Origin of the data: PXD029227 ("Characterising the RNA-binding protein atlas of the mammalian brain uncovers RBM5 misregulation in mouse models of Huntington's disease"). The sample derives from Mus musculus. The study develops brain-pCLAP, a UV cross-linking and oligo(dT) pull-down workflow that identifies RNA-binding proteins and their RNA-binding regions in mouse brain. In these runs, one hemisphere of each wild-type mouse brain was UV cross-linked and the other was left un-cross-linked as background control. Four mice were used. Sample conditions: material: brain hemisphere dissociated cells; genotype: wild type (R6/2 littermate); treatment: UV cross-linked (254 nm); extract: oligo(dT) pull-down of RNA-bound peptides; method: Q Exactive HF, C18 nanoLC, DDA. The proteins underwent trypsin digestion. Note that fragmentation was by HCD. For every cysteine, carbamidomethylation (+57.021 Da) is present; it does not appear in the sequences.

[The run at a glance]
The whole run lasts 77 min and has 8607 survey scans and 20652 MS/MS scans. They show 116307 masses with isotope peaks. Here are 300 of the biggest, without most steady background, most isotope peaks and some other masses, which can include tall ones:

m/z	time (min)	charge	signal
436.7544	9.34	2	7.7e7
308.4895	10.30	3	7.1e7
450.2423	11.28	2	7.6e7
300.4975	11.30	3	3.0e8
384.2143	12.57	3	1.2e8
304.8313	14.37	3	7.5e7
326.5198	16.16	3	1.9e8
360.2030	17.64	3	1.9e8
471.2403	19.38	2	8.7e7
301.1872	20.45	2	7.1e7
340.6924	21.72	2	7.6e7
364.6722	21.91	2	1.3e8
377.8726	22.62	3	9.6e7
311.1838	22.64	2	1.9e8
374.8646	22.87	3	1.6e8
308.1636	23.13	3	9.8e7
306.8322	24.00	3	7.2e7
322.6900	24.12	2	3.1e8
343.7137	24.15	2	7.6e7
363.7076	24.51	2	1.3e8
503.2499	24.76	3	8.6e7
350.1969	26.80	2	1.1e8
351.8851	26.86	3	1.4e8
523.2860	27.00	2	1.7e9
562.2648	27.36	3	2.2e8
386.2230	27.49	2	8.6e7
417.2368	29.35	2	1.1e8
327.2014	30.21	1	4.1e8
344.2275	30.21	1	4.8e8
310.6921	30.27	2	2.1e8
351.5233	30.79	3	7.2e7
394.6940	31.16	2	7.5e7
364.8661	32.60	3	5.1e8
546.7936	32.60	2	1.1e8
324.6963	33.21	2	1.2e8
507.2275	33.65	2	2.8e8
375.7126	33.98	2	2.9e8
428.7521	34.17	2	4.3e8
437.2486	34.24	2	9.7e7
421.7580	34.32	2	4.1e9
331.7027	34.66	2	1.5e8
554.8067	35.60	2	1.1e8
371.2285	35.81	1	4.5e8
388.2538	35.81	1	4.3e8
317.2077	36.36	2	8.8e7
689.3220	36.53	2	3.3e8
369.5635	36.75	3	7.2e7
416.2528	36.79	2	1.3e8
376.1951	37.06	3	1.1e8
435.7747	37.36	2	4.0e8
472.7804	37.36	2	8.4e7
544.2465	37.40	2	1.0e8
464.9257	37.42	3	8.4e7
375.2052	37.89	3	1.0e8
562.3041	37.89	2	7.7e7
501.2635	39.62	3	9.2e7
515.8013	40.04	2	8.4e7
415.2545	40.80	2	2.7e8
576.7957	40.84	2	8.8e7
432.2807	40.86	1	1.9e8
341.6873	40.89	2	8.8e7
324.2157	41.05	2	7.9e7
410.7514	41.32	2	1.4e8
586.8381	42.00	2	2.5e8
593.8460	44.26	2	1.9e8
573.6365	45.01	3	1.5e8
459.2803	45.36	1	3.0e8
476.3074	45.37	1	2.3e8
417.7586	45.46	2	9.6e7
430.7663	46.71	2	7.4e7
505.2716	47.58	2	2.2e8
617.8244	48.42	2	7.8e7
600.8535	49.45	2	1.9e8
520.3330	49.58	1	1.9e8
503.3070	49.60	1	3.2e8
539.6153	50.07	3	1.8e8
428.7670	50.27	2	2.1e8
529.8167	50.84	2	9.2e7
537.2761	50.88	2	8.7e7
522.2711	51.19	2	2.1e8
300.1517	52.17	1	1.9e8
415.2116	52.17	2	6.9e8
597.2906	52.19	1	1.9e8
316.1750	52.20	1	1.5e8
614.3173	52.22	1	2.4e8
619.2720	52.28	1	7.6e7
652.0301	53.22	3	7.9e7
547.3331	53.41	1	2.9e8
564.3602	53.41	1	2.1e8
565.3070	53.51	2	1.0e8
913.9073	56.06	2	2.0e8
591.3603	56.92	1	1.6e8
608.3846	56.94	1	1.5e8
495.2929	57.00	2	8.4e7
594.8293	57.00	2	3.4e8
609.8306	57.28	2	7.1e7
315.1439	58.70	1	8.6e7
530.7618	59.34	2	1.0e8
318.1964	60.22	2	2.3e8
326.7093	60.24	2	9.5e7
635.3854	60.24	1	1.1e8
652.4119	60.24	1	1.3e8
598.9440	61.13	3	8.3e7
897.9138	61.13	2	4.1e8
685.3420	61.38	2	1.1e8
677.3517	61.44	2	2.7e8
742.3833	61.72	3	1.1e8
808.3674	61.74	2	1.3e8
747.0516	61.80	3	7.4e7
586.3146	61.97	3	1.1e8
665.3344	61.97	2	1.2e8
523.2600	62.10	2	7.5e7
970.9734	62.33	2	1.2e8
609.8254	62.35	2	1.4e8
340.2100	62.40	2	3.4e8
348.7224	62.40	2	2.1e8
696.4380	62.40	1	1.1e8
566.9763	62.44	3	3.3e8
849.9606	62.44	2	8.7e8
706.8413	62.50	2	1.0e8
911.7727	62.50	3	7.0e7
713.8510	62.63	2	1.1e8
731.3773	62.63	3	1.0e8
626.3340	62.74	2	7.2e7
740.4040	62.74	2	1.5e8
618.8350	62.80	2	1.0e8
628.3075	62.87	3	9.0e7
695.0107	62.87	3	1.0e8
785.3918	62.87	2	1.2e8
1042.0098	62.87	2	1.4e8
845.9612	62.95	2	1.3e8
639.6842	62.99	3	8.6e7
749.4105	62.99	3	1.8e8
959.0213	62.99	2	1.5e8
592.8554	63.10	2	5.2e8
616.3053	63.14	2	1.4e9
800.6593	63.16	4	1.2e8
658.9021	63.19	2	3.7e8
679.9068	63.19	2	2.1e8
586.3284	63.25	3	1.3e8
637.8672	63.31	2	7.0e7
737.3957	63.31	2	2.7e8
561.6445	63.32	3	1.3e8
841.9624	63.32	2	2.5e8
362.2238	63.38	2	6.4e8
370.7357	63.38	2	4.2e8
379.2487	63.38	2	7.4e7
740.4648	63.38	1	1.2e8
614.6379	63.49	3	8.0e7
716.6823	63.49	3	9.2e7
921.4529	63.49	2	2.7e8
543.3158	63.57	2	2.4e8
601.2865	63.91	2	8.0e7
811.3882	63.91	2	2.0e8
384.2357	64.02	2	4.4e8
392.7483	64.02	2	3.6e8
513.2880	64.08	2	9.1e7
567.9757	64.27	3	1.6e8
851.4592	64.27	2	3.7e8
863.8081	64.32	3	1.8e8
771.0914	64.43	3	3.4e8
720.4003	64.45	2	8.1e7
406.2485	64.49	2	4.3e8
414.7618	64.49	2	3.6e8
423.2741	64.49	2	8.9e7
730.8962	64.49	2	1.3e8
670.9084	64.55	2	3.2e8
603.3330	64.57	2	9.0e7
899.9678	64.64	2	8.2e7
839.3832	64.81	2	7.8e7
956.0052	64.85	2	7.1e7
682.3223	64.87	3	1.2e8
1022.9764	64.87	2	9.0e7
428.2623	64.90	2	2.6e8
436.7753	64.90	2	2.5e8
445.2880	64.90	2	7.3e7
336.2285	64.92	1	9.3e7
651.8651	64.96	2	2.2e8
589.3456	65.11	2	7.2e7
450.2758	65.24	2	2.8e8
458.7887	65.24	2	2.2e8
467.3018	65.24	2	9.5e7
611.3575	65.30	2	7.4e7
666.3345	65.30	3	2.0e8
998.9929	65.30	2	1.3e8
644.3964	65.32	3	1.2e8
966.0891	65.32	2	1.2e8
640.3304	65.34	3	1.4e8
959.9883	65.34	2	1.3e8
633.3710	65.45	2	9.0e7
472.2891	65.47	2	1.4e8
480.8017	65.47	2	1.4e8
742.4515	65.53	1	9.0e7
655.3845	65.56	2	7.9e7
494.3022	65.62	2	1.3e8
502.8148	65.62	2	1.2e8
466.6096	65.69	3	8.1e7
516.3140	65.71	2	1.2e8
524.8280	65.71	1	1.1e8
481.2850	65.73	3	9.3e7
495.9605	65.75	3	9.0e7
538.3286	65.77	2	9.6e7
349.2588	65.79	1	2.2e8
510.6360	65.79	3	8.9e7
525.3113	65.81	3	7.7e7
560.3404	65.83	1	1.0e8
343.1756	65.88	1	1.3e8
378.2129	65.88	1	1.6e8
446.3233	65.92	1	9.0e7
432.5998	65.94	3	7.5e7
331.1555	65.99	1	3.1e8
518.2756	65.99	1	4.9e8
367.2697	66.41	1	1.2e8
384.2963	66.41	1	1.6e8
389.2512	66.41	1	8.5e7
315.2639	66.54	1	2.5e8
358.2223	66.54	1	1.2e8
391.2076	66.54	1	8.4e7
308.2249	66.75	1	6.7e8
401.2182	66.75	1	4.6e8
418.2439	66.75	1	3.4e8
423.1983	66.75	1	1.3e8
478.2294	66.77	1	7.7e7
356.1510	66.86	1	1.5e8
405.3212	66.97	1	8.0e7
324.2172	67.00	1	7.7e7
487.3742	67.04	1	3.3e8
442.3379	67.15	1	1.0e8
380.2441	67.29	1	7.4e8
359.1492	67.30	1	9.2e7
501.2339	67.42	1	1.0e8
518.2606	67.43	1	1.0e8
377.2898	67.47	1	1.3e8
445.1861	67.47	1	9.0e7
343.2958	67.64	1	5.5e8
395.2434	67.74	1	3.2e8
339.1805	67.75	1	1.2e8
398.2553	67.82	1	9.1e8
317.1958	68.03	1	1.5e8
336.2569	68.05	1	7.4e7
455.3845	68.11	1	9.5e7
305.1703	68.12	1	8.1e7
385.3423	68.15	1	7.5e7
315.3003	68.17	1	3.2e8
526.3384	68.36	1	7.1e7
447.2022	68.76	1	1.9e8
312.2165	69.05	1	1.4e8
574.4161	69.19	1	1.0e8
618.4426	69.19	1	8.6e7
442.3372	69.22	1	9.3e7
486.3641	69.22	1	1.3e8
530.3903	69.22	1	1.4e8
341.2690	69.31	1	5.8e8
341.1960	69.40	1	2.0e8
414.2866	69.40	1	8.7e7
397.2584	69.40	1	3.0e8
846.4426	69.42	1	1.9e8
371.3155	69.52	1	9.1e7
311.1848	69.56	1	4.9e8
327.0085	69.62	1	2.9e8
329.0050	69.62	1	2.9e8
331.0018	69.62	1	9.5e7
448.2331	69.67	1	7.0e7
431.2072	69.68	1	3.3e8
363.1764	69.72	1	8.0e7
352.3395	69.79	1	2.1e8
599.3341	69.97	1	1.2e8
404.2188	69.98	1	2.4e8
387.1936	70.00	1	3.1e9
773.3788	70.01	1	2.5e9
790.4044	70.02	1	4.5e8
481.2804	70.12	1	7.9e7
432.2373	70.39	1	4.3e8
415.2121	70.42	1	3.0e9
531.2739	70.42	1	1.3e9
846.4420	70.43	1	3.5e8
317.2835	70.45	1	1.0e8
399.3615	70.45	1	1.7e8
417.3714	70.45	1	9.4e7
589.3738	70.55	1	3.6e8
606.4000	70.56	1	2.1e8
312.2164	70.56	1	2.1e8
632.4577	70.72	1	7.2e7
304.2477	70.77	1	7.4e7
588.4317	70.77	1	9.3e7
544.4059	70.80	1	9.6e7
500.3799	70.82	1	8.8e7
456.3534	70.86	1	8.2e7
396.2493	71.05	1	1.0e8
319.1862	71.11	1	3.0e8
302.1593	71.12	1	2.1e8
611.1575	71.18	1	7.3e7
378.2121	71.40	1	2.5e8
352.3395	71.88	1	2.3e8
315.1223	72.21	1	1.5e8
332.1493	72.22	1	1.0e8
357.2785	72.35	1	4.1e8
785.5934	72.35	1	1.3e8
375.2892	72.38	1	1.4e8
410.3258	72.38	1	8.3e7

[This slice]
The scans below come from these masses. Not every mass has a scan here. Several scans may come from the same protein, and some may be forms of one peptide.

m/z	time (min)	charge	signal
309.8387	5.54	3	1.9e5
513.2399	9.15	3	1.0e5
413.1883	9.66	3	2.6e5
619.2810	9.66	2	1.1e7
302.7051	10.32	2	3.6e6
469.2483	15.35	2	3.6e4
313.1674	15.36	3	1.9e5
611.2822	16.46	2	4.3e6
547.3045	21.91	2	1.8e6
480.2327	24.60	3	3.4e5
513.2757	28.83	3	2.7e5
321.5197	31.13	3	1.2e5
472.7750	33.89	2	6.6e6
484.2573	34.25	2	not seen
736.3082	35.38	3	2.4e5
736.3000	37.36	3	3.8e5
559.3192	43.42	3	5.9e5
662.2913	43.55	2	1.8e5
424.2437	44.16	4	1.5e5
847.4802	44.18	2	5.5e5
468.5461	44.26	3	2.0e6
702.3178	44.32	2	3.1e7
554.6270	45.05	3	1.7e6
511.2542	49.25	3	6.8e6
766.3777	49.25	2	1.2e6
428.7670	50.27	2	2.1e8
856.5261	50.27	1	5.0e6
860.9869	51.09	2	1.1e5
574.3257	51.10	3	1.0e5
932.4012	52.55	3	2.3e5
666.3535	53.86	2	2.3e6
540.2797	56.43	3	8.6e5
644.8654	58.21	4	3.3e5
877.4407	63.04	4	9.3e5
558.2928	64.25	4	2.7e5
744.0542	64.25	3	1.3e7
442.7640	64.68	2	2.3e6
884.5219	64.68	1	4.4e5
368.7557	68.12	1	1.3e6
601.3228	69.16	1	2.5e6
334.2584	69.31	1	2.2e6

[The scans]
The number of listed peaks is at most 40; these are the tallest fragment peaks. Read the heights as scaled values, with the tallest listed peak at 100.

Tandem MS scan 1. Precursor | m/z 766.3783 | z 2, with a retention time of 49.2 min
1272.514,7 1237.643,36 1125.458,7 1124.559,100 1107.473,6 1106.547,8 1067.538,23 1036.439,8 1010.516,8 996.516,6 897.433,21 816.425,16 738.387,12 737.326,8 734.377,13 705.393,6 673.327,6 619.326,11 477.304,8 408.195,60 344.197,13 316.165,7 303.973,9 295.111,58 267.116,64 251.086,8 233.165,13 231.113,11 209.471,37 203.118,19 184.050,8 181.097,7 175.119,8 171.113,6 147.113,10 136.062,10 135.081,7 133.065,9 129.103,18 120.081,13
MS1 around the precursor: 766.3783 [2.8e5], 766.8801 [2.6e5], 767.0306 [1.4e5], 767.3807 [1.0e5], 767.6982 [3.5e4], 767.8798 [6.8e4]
Matched peaks: F immonium at 120.081; y1-H2O at 129.103; y1 at 147.113; internal IG at 171.113; b2-CH4SO at 231.113; a2 at 267.116; b2 at 295.111; b3-CH4SO at 344.197; b3 at 408.195; y4 at 477.304; y11++ at 619.326; parent-CH4SO++ at 734.377; y7 at 897.433; y8 at 1010.516; y9 at 1067.538; y10-H2O at 1106.547; y10 at 1124.559; y11 at 1237.643
Peptide call: M(ox)FIGGLSW(diox)DTTKK
Posterior probability: 0.85
Could also be: none

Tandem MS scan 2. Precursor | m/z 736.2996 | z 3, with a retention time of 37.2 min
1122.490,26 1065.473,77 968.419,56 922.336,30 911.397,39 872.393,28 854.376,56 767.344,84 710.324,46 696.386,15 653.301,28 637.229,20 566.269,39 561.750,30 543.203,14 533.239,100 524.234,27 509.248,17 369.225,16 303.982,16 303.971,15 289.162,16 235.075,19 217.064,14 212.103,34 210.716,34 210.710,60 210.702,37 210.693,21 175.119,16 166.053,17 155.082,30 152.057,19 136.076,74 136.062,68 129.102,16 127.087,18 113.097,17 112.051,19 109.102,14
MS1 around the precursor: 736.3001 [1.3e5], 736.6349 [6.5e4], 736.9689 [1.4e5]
Matched peaks: internal GP-CO at 127.087; Y immonium at 136.076; internal GP at 155.082; y1 at 175.119; internal GGP at 212.103; a2 at 235.075; y3 at 289.162; y5 at 509.248; y13-H2O++ at 524.234; y13++ at 533.239; y14++ at 561.750; y6 at 566.269; b6 at 637.229; y7 at 653.301; y8 at 710.324; y9 at 767.344; y10 at 854.376; y11 at 911.397; b10 at 922.336; y12 at 968.419; y13 at 1065.473; y14 at 1122.490
Peptide call: N(deam)M(ox)GGPYGGGNYGPGGSGGSGGYGGR
Posterior probability: 0.65
Could also be: NM(ox)GGPYGGGN(deam)YGPGGSGGSGGYGGR, probability 0.15; N(deam)MGGP(ox)YGGGNYGPGGSGGSGGYGGR, probability 0.10
Localization is not certain.

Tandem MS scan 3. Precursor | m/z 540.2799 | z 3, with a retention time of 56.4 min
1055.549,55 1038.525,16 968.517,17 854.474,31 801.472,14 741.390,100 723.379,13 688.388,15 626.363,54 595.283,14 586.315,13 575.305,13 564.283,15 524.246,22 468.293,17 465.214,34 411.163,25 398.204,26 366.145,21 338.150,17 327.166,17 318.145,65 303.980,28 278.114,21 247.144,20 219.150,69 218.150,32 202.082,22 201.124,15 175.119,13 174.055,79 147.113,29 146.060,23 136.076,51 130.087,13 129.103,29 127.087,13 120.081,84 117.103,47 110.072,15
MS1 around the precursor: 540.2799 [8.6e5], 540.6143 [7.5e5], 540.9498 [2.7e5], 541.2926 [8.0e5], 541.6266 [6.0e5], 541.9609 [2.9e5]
Matched peaks: H immonium at 110.072; F immonium at 120.081; y1-H2O at 129.103; y1-NH3 at 130.087; y1 at 147.113; y2-NH3 at 201.124; internal SN at 202.082; y2 at 218.150; internal FV-CO at 219.150; internal FV at 247.144; b2 at 318.145; internal W(diox)F-CO at 338.150; internal W(diox)F at 366.145; internal DGTH at 411.163; b3 at 465.214; y4 at 468.293; b4 at 564.283; y6 at 626.363; y7-H2O at 723.379; y7 at 741.390; y8 at 854.474; y9 at 968.517; y10-NH3 at 1038.525; y10 at 1055.549
Peptide call: VW(diox)FVSNIDGTHIAK
Posterior probability: 0.90
Could also be: none

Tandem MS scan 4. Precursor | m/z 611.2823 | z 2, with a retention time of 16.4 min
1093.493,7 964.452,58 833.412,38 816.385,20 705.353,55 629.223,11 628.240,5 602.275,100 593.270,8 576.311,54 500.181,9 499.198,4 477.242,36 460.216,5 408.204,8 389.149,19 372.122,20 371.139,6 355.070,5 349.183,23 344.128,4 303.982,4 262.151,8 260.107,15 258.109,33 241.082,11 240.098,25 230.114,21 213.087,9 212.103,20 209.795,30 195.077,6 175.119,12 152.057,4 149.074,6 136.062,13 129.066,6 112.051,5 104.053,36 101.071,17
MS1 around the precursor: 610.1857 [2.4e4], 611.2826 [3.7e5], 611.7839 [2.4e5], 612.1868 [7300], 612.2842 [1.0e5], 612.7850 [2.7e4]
Matched peaks: a1 at 101.071; M immonium at 104.053; y1 at 175.119; a2 at 230.114; b2-H2O at 240.098; b2-NH3 at 241.082; b2 at 258.109; internal MQ at 260.107; y2 at 262.151; y3 at 349.183; b3-H2O at 371.139; b3-NH3 at 372.122; b3 at 389.149; y7-H2O++ at 408.204; y4-NH3 at 460.216; y4 at 477.242; b4-H2O at 499.198; b4-NH3 at 500.181; y5 at 576.311; parent-H2O++ at 602.275; b5-H2O at 628.240; b5-NH3 at 629.223; y6 at 705.353; y7-NH3 at 816.385; y7 at 833.412; y8 at 964.452; y9 at 1093.493
Peptide call: QEMQEVQSSR
Posterior probability: 0.99
Could also be: none

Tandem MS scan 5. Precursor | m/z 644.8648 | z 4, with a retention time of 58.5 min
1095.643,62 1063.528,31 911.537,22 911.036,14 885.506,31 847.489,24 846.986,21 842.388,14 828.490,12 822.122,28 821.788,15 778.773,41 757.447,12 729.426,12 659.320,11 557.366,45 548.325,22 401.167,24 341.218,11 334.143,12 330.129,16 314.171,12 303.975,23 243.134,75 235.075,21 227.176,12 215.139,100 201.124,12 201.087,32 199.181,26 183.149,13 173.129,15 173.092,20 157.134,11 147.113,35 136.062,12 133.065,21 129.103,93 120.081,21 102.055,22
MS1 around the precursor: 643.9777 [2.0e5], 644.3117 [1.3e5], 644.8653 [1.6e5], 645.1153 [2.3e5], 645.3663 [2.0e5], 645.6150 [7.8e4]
Matched peaks: E immonium at 102.055; y1-H2O at 129.103; y1 at 147.113; internal EA-CO at 173.092; internal TV-CO at 173.129; internal EA at 201.087; internal TV at 201.124; a2 at 215.139; b2 at 243.134; b3 at 314.171; internal EAE at 330.129; internal AEEA at 401.167; y11++ at 548.325; y5 at 557.366; y7 at 757.447; y23+++ at 778.773; y24+++ at 821.788; y24+++ 13C at 822.122; y8 at 828.490; y17++ at 846.986; y17++ 13C at 847.489; y9 at 885.506; y18++ at 911.036; y18++ 13C at 911.537; y11 at 1095.643
Peptide call: IEAEEAIKGLNGQKPLGAAEPITVK
Posterior probability: 0.90
Could also be: none

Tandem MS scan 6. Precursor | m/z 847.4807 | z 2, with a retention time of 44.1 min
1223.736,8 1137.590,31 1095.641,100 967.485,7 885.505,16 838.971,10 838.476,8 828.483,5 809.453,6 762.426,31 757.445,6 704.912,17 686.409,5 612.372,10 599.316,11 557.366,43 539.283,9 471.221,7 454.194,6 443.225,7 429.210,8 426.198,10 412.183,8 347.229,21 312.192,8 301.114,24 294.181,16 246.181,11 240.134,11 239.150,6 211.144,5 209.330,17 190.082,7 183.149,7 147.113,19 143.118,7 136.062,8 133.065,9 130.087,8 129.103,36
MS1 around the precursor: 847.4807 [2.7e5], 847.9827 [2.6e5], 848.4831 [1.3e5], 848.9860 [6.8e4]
Relative to scan 5, this peptide measures about 882.48 Da lighter. Recurring here: scan 5's y1, y5, y7, y8, y9 and y11.
Matched peaks: y1-H2O at 129.103; y1-NH3 at 130.087; a2 at 143.118; y1 at 147.113; internal PL-CO at 183.149; internal PL at 211.144; y2 at 246.181; internal PIT-H2O at 294.181; internal N(deam)GQ at 301.114; internal PIT at 312.192; y3 at 347.229; internal N(deam)GQK at 429.210; a5 at 443.225; b5-NH3 at 454.194; b5 at 471.221; internal PLGAAE at 539.283; y5 at 557.366; b6 at 599.316; y12++ at 612.372; y6 at 686.409; y14++ at 704.912; y7 at 757.445; y15++ at 762.426; b8 at 809.453; y8 at 828.483; parent-H2O++ at 838.476; parent-NH3++ at 838.971; y9 at 885.505; y11 at 1095.641; b12 at 1137.590; y12 at 1223.736
Peptide call: GLN(deam)GQKPLGAAEPITVK
Posterior probability: 0.99
Could also be: none

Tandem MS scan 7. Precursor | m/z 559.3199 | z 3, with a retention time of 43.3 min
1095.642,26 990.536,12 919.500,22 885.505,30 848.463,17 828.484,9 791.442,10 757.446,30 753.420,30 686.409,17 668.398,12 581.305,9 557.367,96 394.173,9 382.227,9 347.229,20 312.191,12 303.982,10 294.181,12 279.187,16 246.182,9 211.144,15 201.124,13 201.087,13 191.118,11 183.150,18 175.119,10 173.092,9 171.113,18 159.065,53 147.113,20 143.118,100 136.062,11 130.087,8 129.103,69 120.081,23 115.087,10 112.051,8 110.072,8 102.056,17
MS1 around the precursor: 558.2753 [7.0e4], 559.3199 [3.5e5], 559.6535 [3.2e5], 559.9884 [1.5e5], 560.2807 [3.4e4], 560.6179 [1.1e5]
Matched peaks: E immonium at 102.056; y1-H2O at 129.103; y1-NH3 at 130.087; a2 at 143.118; y1 at 147.113; b2 at 171.113; internal AE-CO at 173.092; internal PL-CO at 183.150; internal AE at 201.087; internal TV at 201.124; internal PL at 211.144; y2 at 246.182; y5++ at 279.187; internal PIT-H2O at 294.181; internal PIT at 312.191; y3 at 347.229; y5 at 557.367; b6 at 581.305; y6-H2O at 668.398; y6 at 686.409; y15++ at 753.420; y7 at 757.446; b8 at 791.442; y8 at 828.484; b9 at 848.463; y9 at 885.505; b10 at 919.500; b11 at 990.536; y11 at 1095.642
Peptide call: GLNGQ(-nh3)KPLGAAEPITVK
Posterior probability: 0.40
Could also be: GLN(-nh3)GQKPLGAAEPITVK, probability 0.35
Localization is not certain.

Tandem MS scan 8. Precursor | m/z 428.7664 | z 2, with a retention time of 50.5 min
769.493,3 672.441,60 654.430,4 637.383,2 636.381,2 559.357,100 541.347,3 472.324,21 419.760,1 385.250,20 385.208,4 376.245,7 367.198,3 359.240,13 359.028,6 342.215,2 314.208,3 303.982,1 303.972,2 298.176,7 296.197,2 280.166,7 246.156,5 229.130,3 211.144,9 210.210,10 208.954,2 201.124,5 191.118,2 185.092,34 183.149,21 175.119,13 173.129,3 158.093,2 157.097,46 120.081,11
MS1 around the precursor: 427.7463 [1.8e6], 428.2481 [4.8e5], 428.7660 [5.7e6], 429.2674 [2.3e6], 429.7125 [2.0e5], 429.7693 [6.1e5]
Matched peaks: a2 at 157.097; y1-NH3 at 158.093; internal LS-CO at 173.129; y1 at 175.119; internal PL-CO at 183.149; b2 at 185.092; internal LS at 201.124; internal PL at 211.144; y2-NH3 at 229.130; y2 at 246.156; b3-H2O at 280.166; internal LSL-H2O at 296.197; b3 at 298.176; internal LSL at 314.208; y3-NH3 at 342.215; y3 at 359.240; b4-H2O at 367.198; y7-H2O++ at 376.245; b4 at 385.208; y7++ at 385.250; parent-H2O++ at 419.760; y4 at 472.324; y5-H2O at 541.347; y5 at 559.357; y6-H2O at 654.430; y6 at 672.441; y7 at 769.493
Peptide call: SPLSLIAR
Posterior probability: 0.99
Could also be: none

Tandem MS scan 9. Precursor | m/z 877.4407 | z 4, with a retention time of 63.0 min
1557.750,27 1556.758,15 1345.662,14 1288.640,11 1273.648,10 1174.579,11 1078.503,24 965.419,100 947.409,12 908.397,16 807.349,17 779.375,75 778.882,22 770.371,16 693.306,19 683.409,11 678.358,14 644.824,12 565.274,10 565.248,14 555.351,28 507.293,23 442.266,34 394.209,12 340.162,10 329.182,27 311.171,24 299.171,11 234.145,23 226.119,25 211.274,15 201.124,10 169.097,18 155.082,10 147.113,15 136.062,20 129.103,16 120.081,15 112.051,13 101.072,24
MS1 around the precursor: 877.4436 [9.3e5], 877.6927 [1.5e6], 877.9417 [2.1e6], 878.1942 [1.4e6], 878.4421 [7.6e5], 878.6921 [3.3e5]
Matched peaks: Q immonium at 101.072; y1-H2O at 129.103; y1 at 147.113; internal GP at 155.082; internal PA at 169.097; b2 at 201.124; internal GPA at 226.119; y2 at 234.145; b3-H2O at 311.171; b3 at 329.182; internal PAGPA at 394.209; b4 at 442.266; internal PAGPAL at 507.293; b5 at 555.351; y5 at 565.248; y13++ at 644.824; b7 at 683.409; y7 at 693.306; y16-NH3++ at 770.371; y16++ at 778.882; y8 at 807.349; y9 at 908.397; y10-H2O at 947.409; y10 at 965.419; y11 at 1078.503; b11 at 1174.579; b12 at 1273.648; y13 at 1288.640; y14 at 1345.662; y16 at 1556.758; y16 13C at 1557.750
Peptide call: VTQILGAM(ox)ESQVGGGPAGPALPNGPLLGTNGATDDSK
Posterior probability: 0.99
Could also be: none

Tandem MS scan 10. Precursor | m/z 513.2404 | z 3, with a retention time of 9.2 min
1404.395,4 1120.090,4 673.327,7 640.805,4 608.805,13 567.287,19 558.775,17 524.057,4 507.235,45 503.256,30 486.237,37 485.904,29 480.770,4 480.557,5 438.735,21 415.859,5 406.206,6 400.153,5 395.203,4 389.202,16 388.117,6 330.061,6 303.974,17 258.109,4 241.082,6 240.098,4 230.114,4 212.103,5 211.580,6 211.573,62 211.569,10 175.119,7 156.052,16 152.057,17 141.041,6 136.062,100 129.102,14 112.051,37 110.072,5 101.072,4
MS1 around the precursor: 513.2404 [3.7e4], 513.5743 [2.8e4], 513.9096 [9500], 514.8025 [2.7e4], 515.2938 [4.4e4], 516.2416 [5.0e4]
Matched peaks: a1 at 101.072; y1 at 175.119; a2 at 230.114; b2-H2O at 240.098; b2-NH3 at 241.082; b2 at 258.109; b3-NH3 at 388.117; y7++ at 389.202; y8++ at 438.735; y9++ at 503.256; parent-H2O+++ at 507.235; y10-NH3++ at 558.775; y10++ at 567.287; y11-CH4SO++ at 608.805; y11++ at 640.805
Peptide call: QEM(ox)QEVQSSRSGR
Posterior probability: 0.99
Could also be: none

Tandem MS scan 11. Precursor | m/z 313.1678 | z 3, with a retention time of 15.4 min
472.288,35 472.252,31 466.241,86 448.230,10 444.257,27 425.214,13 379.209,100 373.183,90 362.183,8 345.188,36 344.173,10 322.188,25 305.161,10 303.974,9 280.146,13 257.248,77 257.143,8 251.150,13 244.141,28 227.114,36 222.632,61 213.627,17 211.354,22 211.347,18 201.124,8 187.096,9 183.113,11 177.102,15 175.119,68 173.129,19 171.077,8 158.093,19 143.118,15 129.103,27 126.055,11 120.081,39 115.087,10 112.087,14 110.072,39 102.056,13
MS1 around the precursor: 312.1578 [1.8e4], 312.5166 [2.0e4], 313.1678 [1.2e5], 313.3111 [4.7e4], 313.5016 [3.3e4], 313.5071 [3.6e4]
Matched peaks: E immonium at 102.056; R-NH3 immonium at 112.087; F immonium at 120.081; y1-NH3 at 158.093; y1 at 175.119; b3++ at 187.096; b2-NH3 at 227.114; b2 at 244.141; b5++ at 280.146; y2-NH3 at 305.161; y2 at 322.188; a3 at 345.188; y3-NH3 at 362.183; b3 at 373.183; y3 at 379.209; a4 at 444.257; y4-H2O at 448.230; y4 at 466.241; b4 at 472.252
Peptide call: SREVSGFR
Posterior probability: 0.99
Could also be: none

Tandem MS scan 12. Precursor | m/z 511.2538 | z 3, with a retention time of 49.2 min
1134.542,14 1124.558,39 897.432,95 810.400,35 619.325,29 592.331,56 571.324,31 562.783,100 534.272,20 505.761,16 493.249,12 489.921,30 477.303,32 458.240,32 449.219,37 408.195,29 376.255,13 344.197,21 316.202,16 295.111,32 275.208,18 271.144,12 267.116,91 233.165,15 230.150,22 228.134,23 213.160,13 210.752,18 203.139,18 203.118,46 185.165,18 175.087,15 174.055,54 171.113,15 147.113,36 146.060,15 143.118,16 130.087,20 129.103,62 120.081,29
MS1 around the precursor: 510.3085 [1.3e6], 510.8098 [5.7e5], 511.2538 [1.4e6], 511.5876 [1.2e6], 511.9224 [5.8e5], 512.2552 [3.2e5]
The same neutral mass as scan 1, in a different charge state and at about the same time. The peaks in common include scan 1's b2, b3, y1, y4, y7, y10 and y11++.
Matched peaks: F immonium at 120.081; y1-H2O at 129.103; y1-NH3 at 130.087; internal IG-CO at 143.118; y1 at 147.113; internal IG at 171.113; internal IGG at 228.134; y4-H2O++ at 230.150; a2 at 267.116; y2 at 275.208; b2 at 295.111; b3-CH4SO at 344.197; y3 at 376.255; b3 at 408.195; y7++ at 449.219; b5-CH4SO at 458.240; y4 at 477.303; parent-CH4SO+++ at 489.921; y8++ at 505.761; y9++ at 534.272; y10++ at 562.783; b6-CH4SO at 571.324; y5 at 592.331; y11++ at 619.325; y6 at 810.400; y7 at 897.432; y10 at 1124.558
Peptide call: M(ox)FIGGLSW(diox)DTTKK
Posterior probability: 0.90
Could also be: none

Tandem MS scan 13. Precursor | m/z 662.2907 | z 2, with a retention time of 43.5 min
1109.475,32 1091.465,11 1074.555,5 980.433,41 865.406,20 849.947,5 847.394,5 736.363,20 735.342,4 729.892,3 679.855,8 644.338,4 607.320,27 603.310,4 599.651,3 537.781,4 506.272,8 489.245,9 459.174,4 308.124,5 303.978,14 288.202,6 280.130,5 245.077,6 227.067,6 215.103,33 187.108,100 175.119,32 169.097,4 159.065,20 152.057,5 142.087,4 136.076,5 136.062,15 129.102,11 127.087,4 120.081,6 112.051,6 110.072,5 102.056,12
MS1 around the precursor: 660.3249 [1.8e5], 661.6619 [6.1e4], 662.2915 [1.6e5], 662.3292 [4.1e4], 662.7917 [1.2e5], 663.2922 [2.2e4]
Matched peaks: E immonium at 102.056; y1 at 175.119; a2 at 187.108; b2 at 215.103; internal ED-H2O at 227.067; internal ED at 245.077; y2 at 288.202; b4 at 459.174; y3-NH3 at 489.245; y3 at 506.272; y4 at 607.320; y5 at 736.363; y6-H2O at 847.394; y6 at 865.406; y7 at 980.433; y8-H2O at 1091.465; y8 at 1109.475
Peptide call: DVEDEETW(diox)IR
Posterior probability: 0.90
Could also be: none

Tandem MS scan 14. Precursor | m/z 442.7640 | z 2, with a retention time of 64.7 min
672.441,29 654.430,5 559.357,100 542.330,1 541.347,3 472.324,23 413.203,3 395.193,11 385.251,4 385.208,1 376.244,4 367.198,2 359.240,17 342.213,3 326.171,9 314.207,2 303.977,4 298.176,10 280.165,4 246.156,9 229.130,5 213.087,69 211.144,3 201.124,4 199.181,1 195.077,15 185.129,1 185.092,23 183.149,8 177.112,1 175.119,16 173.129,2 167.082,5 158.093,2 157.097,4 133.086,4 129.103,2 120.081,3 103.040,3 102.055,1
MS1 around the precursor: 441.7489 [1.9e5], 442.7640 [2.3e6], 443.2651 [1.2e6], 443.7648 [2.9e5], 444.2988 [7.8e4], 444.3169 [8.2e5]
Relative to scan 8, this peptide measures about 28.00 Da heavier. Recurring here: scan 8's y1, y2, y3, y4, y5, y6 and y7++. Shifted by that mass: that scan's b2 to 213.087, b3 to 326.171, b4 to 413.203.
Matched peaks: y1-NH3 at 158.093; internal LS-CO at 173.129; y1 at 175.119; internal PL-CO at 183.149; a2 at 185.092; internal IA at 185.129; b2-H2O at 195.077; internal LS at 201.124; internal PL at 211.144; b2 at 213.087; y2-NH3 at 229.130; y2 at 246.156; a3 at 298.176; internal LSL at 314.207; b3 at 326.171; y3-NH3 at 342.213; y3 at 359.240; y7-H2O++ at 376.244; a4 at 385.208; y7++ at 385.251; b4-H2O at 395.193; b4 at 413.203; y4 at 472.324; y5-H2O at 541.347; y5-NH3 at 542.330; y5 at 559.357; y6-H2O at 654.430; y6 at 672.441
Peptide call: (fo)-SPLSLIAR
Posterior probability: 0.90
Could also be: none

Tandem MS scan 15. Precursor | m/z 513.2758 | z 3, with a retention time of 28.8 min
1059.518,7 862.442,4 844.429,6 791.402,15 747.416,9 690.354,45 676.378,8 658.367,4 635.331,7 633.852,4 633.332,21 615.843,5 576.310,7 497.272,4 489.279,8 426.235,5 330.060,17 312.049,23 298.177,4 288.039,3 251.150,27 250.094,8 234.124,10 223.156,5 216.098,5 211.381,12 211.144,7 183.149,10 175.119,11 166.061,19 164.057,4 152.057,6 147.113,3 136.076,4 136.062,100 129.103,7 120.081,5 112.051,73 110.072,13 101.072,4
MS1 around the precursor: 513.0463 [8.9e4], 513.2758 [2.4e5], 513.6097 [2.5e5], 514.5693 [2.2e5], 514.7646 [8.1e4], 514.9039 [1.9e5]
Matched peaks: Q immonium at 101.072; H immonium at 110.072; y1 at 175.119; internal TGG at 216.098; a2 at 223.156; b2 at 251.150; internal PLS at 298.177; internal PLSQ at 426.235; y4 at 489.279; internal PLSQA at 497.272; y5 at 576.310; y6 at 633.332; y13-H2O++ at 635.331; b6-H2O at 658.367; b6 at 676.378; y7 at 690.354; b7 at 747.416; y8 at 791.402; y9-H2O at 844.429; y9 at 862.442; y11-H2O at 1059.518
Peptide call: IHPLSQATGGSSNIR
Posterior probability: 0.99
Could also be: none

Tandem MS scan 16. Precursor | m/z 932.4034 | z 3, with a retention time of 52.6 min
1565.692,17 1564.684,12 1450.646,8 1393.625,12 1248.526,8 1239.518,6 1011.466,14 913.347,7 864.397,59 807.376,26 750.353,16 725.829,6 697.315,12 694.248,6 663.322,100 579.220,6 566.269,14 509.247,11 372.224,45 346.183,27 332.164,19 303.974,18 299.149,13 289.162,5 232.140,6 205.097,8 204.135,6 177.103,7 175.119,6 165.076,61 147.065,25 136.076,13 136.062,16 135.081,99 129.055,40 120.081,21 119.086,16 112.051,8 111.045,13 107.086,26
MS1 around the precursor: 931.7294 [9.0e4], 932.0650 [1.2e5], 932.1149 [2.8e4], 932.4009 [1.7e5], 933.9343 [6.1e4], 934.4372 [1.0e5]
Matched peaks: F immonium at 120.081; Y immonium at 136.076; y1 at 175.119; internal GF-CO at 177.103; internal GF at 205.097; y2 at 232.140; y3 at 289.162; y7++ at 332.164; y4 at 346.183; y5 at 509.247; y6 at 566.269; y7 at 663.322; y16++ at 697.315; y17++ at 725.829; y8 at 750.353; y9 at 807.376; y10 at 864.397; y11 at 1011.466; y28-NH3++ at 1239.518; y16 at 1393.625; y17 at 1450.646; y19 at 1564.684; y19 13C at 1565.692
Peptide call: SGRGFGDGYNGYGGGPGGGNFGGSPGYGGGR
Posterior probability: 0.90
Could also be: none

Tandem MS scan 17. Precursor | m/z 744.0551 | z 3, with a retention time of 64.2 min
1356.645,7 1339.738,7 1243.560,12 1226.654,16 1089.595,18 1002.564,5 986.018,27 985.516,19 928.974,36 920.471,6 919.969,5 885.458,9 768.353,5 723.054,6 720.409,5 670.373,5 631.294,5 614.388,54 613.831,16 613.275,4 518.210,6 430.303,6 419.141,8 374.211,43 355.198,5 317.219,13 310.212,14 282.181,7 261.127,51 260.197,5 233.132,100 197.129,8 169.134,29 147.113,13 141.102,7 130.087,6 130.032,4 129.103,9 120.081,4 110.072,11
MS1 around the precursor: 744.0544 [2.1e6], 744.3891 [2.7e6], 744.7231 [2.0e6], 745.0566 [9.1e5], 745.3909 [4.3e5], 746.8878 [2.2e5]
Matched peaks: H immonium at 110.072; y1-H2O at 129.103; y1-NH3 at 130.087; y1 at 147.113; b2-CH4SO at 197.129; a2 at 233.132; y2 at 260.197; b2 at 261.127; b3-CH4SO at 310.212; y3 at 317.219; internal AVPS at 355.198; b3 at 374.211; internal SSED at 419.141; y4 at 430.303; y11++ at 613.831; y6 at 614.388; y12++ at 670.373; y16++ at 885.458; y17-H2O++ at 919.969; y17-H2O++ 13C at 920.471; y17++ at 928.974; y18++ at 985.516; y18++ 13C at 986.018; y9 at 1002.564; y10 at 1089.595; y11 at 1226.654; y12 at 1339.738
Peptide call: M(ox)LISSEDVLHSW(diox)AVPSLGLK
Posterior probability: 0.85
Could also be: none

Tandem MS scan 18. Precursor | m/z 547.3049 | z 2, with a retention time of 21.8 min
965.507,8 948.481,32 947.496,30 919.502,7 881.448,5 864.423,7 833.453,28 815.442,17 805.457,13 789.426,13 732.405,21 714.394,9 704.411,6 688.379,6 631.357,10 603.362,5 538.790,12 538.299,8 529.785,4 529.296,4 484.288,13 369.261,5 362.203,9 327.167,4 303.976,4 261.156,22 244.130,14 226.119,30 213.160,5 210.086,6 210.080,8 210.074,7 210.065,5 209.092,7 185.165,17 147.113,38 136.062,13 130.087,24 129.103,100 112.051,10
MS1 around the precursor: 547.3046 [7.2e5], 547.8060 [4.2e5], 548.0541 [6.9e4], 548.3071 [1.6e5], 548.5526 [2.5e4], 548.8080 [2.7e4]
Matched peaks: y1-H2O at 129.103; y1-NH3 at 130.087; y1 at 147.113; a2 at 185.165; b2 at 213.160; y2-NH3 at 244.130; y2 at 261.156; y3 at 362.203; b3 at 369.261; b4 at 484.288; parent-H2O++ at 538.299; parent-NH3++ at 538.790; a5 at 603.362; b5 at 631.357; a6 at 704.411; b6-H2O at 714.394; b6 at 732.405; a7 at 805.457; b7-H2O at 815.442; b7 at 833.453; y7-NH3 at 864.423; y7 at 881.448; a8 at 919.502; b8 at 947.496
Peptide call: VIRDFTTNK
Posterior probability: 0.99
Could also be: none

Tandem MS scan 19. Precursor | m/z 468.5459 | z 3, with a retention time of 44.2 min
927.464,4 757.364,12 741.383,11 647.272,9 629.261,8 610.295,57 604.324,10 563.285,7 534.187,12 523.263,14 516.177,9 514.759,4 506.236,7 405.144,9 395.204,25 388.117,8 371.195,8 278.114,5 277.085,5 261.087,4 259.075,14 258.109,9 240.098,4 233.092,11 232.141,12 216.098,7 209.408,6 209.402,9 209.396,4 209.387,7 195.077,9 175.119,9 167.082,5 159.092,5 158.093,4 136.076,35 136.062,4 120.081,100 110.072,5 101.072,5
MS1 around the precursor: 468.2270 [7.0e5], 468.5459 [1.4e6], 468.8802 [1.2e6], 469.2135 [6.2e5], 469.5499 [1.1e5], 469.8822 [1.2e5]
Matched peaks: Q immonium at 101.072; F immonium at 120.081; Y immonium at 136.076; y1-NH3 at 158.093; y1 at 175.119; internal SQ at 216.098; y2 at 232.141; internal EQ-H2O at 240.098; internal EQ at 258.109; b2-H2O at 259.075; b2 at 277.085; internal EQL at 371.195; b3-H2O at 388.117; y3 at 395.204; internal M(ox)EQ at 405.144; y4-NH3 at 506.236; b4-H2O at 516.177; y4 at 523.263; b4 at 534.187; y5 at 610.295; b5-H2O at 629.261; b5 at 647.272; y6 at 757.364
Peptide call: EM(ox)EQLFSQYGR
Posterior probability: 0.99
Could also be: none

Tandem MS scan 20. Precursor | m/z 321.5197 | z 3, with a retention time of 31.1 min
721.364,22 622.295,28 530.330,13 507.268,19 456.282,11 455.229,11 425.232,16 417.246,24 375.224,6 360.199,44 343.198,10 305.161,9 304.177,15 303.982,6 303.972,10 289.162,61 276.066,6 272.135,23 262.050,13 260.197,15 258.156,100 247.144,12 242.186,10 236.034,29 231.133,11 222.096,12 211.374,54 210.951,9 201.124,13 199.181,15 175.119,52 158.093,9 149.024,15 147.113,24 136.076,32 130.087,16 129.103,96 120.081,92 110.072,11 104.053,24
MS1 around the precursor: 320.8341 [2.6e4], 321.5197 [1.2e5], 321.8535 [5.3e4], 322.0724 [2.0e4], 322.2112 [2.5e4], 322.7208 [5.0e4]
Matched peaks: F immonium at 120.081; y1-NH3 at 158.093; y1 at 175.119; b2 at 242.186; y2-NH3 at 272.135; y2 at 289.162; internal KVD at 343.198; y3 at 360.199; y7++ at 425.232; b4 at 456.282; y4 at 507.268; y5 at 622.295; y6 at 721.364
Peptide call: IKVDFANR
Posterior probability: 0.99
Could also be: none

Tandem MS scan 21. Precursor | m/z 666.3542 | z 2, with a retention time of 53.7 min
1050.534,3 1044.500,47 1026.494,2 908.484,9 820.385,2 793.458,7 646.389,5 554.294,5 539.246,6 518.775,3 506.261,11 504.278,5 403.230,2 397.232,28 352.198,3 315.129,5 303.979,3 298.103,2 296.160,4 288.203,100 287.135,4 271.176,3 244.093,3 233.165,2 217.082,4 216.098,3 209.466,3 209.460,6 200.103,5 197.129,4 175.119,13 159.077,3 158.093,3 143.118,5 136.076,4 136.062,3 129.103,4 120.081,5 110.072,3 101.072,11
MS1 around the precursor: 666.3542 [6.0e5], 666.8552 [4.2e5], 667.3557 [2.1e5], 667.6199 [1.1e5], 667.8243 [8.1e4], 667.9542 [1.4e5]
Matched peaks: none made
Peptide call: unassigned

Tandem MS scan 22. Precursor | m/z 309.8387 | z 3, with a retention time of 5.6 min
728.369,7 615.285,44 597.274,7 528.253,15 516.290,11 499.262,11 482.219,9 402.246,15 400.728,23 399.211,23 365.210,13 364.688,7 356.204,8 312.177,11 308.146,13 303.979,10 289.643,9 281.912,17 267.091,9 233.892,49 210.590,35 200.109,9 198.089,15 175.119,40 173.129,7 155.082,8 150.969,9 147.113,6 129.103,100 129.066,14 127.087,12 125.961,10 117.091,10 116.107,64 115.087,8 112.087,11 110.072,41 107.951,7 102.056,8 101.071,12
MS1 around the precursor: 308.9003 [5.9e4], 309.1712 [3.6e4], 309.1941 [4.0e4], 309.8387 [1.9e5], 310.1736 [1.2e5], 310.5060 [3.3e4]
Matched peaks: E immonium at 102.056; H immonium at 110.072; R-NH3 immonium at 112.087; y1 at 175.119; y3++ at 200.109; y5++ at 308.146; y2 at 312.177; y6++ at 364.688; y3 at 399.211; y4 at 528.253; y5-H2O at 597.274; y5 at 615.285; y6 at 728.369
Peptide call: AKLSESHR
Posterior probability: 0.99
Could also be: none

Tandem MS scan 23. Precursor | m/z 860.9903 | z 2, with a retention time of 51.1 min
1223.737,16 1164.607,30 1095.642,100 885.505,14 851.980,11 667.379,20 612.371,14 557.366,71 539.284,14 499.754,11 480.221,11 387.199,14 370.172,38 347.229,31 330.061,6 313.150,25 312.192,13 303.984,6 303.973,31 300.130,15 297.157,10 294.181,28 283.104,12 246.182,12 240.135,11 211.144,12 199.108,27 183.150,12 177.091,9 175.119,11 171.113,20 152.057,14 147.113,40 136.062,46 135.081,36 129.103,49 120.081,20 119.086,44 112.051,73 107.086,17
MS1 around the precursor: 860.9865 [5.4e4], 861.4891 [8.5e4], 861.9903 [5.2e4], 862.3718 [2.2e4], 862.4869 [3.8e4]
Relative to scan 6, the neutral mass is about 27.02 Da heavier. Shared peaks include scan 6's y1, y2, y3, y5, y9, y11, y12 and y12++. Shifted by that mass: that scan's b12 to 1164.607.
Matched peaks: y1-H2O at 129.103; y1 at 147.113; a2 at 171.113; internal PL-CO at 183.150; b2 at 199.108; internal PL at 211.144; y2 at 246.182; internal PIT-H2O at 294.181; internal NGQ at 300.130; internal PIT at 312.192; b3 at 313.150; y3 at 347.229; b4 at 370.172; b5-H2O at 480.221; internal PLGAAE at 539.284; y5 at 557.366; y12++ at 612.371; parent-H2O++ at 851.980; y9 at 885.505; y11 at 1095.642; b12 at 1164.607; y12 at 1223.737
Peptide call: (fo)-GLNGQKPLGAAEPITVK
Posterior probability: 0.85
Could also be: none

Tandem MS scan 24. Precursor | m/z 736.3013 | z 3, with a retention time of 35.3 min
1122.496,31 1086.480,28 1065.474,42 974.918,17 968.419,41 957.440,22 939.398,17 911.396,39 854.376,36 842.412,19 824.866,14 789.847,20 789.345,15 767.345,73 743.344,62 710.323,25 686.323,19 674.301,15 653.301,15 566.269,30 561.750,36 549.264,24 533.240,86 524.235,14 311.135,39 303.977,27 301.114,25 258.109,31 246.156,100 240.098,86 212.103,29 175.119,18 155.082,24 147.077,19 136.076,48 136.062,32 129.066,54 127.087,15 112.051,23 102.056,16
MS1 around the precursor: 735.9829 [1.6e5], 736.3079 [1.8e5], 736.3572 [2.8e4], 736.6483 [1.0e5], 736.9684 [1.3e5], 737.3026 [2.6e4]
Matched peaks: internal GP-CO at 127.087; Y immonium at 136.076; internal GP at 155.082; y1 at 175.119; internal GGP at 212.103; y13-H2O++ at 524.235; y13++ at 533.240; y14++ at 561.750; y6 at 566.269; y7 at 653.301; y8 at 710.323; y9 at 767.345; y10 at 854.376; y11 at 911.396; y12 at 968.419; y13 at 1065.474; y14 at 1122.496
Peptide call: NM(ox)GGPYGGGN(deam)YGPGGSGGSGGYGGR
Posterior probability: 0.45
Could also be: N(deam)M(ox)GGPYGGGNYGPGGSGGSGGYGGR, probability 0.30; NMGGP(ox)YGGGN(deam)YGPGGSGGSGGYGGR, probability 0.05
Localization is not certain.

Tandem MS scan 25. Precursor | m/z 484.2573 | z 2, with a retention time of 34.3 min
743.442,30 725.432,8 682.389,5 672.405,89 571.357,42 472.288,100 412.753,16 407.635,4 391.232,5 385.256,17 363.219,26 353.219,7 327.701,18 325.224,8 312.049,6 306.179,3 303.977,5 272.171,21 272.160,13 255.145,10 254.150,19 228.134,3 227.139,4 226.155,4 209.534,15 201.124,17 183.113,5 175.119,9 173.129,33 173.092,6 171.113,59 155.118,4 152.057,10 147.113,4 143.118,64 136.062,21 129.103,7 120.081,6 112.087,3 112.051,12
Matched peaks: none made
Peptide call: no reliable match

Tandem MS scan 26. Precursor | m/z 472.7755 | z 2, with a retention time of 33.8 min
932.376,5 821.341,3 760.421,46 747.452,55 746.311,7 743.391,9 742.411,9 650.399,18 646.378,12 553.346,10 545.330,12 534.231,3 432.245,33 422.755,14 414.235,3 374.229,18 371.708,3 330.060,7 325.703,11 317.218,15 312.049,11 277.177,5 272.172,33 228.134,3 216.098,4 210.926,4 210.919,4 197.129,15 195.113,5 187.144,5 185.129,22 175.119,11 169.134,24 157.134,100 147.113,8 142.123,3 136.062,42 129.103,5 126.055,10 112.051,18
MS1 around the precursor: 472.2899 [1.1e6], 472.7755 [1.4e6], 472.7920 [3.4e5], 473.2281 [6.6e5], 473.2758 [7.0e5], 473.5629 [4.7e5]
Matched peaks: y1-H2O at 129.103; y1 at 147.113; a2 at 157.134; b2 at 185.129; internal NT at 216.098; internal IN at 228.134; y3 at 317.218; y7-H2O++ at 371.708; y4-H2O at 414.235; y4 at 432.245; y5 at 545.330; y6 at 646.378; y7-H2O at 742.411; y7-NH3 at 743.391; y7 at 760.421
Peptide call: AINTLN(deam)GLK
Posterior probability: 0.99
Could also be: none

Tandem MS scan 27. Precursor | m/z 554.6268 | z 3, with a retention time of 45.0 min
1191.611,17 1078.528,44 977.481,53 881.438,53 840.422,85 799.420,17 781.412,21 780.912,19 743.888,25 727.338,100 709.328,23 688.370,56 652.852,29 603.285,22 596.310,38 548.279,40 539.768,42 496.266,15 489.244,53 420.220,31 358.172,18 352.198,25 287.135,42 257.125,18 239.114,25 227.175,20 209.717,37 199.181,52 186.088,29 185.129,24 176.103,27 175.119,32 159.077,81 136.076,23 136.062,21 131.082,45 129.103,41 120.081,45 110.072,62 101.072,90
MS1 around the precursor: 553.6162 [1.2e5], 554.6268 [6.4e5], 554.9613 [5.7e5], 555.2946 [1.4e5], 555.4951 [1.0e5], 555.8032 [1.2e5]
Matched peaks: none made
Peptide call: not identified

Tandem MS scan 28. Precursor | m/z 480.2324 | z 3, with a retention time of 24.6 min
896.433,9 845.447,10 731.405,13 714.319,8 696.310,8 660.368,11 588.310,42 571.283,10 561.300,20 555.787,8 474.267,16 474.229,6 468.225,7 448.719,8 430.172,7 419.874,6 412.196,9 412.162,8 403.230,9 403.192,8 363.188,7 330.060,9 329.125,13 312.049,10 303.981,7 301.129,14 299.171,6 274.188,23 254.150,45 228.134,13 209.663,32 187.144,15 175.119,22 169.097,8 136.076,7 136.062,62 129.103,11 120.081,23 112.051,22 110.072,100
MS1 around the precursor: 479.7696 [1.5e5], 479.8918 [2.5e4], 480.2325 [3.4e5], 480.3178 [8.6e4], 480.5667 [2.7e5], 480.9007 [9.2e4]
Matched peaks: H immonium at 110.072; Y immonium at 136.076; y1 at 175.119; internal IN at 228.134; y2 at 274.188; a2 at 301.129; b2 at 329.125; y6++ at 363.188; y3 at 403.230; b3-H2O at 412.162; b3 at 430.172; y8++ at 448.719; parent-H2O+++ at 474.229; y4 at 474.267; y10++ at 555.787; y5-NH3 at 571.283; y5 at 588.310; b6-H2O at 696.310; b6 at 714.319; y8 at 896.433
Peptide call: (fo)-YHTINGHNAEVR
Posterior probability: 0.85
Could also be: none

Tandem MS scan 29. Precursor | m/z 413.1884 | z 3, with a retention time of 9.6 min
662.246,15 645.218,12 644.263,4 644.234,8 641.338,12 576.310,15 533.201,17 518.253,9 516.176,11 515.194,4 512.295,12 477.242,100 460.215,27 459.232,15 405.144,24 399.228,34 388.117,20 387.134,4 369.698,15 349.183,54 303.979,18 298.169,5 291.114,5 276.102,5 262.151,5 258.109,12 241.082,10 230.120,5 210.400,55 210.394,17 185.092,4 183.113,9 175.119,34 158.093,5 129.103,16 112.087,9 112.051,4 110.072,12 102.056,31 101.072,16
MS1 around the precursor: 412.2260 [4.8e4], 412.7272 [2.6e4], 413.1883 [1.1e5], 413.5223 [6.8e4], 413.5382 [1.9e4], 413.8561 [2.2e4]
Against scan 4, this peptide measures about 15.99 Da heavier. Shared peaks include scan 4's b2, y1, y2, y3, y4 and y5. Shifted by that mass: scan 4's b3 to 405.144.
Matched peaks: a1 at 101.072; E immonium at 102.056; R-NH3 immonium at 112.087; y1-NH3 at 158.093; y1 at 175.119; y4-H2O++ at 230.120; b2-NH3 at 241.082; b2 at 258.109; y2 at 262.151; internal M(ox)Q at 276.102; y3 at 349.183; b3-H2O at 387.134; b3-NH3 at 388.117; b3 at 405.144; y4-H2O at 459.232; y4-NH3 at 460.215; y4 at 477.242; b4-H2O at 515.194; b4-NH3 at 516.176; b4 at 533.201; y5 at 576.310; b5-H2O at 644.234; b5-NH3 at 645.218; b5 at 662.246
Peptide call: QEM(ox)QEVQSSR
Posterior probability: 0.99
Could also be: none

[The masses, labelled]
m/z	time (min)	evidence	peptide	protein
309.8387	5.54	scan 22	AKLSESHR	Sptan1
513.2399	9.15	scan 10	QEM(ox)QEVQSSRSGR	Hnrnpa2b1
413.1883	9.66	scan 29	QEM(ox)QEVQSSR	Hnrnpa2b1
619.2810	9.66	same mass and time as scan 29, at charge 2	QEM(ox)QEVQSSR	Hnrnpa2b1
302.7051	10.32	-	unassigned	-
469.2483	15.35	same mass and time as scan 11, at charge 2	SREVSGFR	Spen
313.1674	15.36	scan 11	SREVSGFR	Spen
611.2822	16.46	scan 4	QEMQEVQSSR	Hnrnpa2b1
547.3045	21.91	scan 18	VIRDFTTNK	Elavl3
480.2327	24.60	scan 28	(fo)-YHTINGHNAEVR	Hnrnpa2b1
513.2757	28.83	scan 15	IHPLSQATGGSSNIR	Cdkl5
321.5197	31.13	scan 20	IKVDFANR	Spen
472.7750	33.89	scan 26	AINTLN(deam)GLK	Elavl3
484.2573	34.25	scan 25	unassigned	-
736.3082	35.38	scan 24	NM(ox)GGPYGGGN(deam)YGPGGSGGSGGYGGR (only a guess)	Hnrnpa2b1, if the peptide is right
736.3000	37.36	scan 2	N(deam)M(ox)GGPYGGGNYGPGGSGGSGGYGGR (site uncertain)	Hnrnpa2b1
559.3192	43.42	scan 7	GLNGQ(-nh3)KPLGAAEPITVK (only a guess)	Elavl3, if the peptide is right
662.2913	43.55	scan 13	DVEDEETW(diox)IR	Sptan1
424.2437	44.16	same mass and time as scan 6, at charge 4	GLN(deam)GQKPLGAAEPITVK	Elavl3
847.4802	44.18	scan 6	GLN(deam)GQKPLGAAEPITVK	Elavl3
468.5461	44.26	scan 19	EM(ox)EQLFSQYGR	Elavl3
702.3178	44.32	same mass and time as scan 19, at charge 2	EM(ox)EQLFSQYGR	Elavl3
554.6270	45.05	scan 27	unassigned	-
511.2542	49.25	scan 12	M(ox)FIGGLSW(diox)DTTKK	Hnrnpd
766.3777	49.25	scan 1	M(ox)FIGGLSW(diox)DTTKK	Hnrnpd
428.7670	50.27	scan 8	SPLSLIAR	Elavl3
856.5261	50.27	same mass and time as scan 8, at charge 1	SPLSLIAR	Elavl3
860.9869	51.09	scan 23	(fo)-GLNGQKPLGAAEPITVK	Elavl3
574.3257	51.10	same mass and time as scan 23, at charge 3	(fo)-GLNGQKPLGAAEPITVK	Elavl3
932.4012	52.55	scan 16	SGRGFGDGYNGYGGGPGGGNFGGSPGYGGGR	Hnrnpa2b1
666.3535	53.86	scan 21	unassigned	-
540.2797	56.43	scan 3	VW(diox)FVSNIDGTHIAK	Gpi
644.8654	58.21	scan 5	IEAEEAIKGLNGQKPLGAAEPITVK	Elavl3
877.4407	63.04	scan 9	VTQILGAM(ox)ESQVGGGPAGPALPNGPLLGTNGATDDSK	Elavl3
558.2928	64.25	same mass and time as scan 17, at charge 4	M(ox)LISSEDVLHSW(diox)AVPSLGLK	Mtco2
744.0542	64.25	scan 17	M(ox)LISSEDVLHSW(diox)AVPSLGLK	Mtco2
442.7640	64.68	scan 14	(fo)-SPLSLIAR	Elavl3
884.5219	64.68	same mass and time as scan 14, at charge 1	(fo)-SPLSLIAR	Elavl3
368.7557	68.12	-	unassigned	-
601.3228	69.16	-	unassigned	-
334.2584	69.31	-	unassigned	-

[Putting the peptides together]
- Scans 2, 4, 10, 16, 28 and 29: 5 peptides of Heterogeneous nuclear ribonucleoproteins A2/B1 (Hnrnpa2b1, O88569). These scans cover residues 174-185, 191-203, 236-266 and 326-350 of its 353 residues. Scan 24 may belong here too.
- Scans 5, 6, 8, 9, 14, 18, 19, 23 and 26: 7 peptides of ELAV-like protein 3 (Elavl3, Q60900). These scans cover residues 2-38, 96-104, 140-150, 177-201, 251-258 and 315-323 of its 367 residues. Scan 7 may belong here too.
- Scans 11 and 20: 2 peptides of Msx2-interacting protein (Spen, Q62504). These scans cover residues 101-108 and 583-590 of its 3644 residues.
- Scans 13 and 22: 2 peptides of Spectrin alpha chain, non-erythrocytic 1 (Sptan1, P16546). These scans cover residues 792-801 and 1758-1765 of its 2472 residues.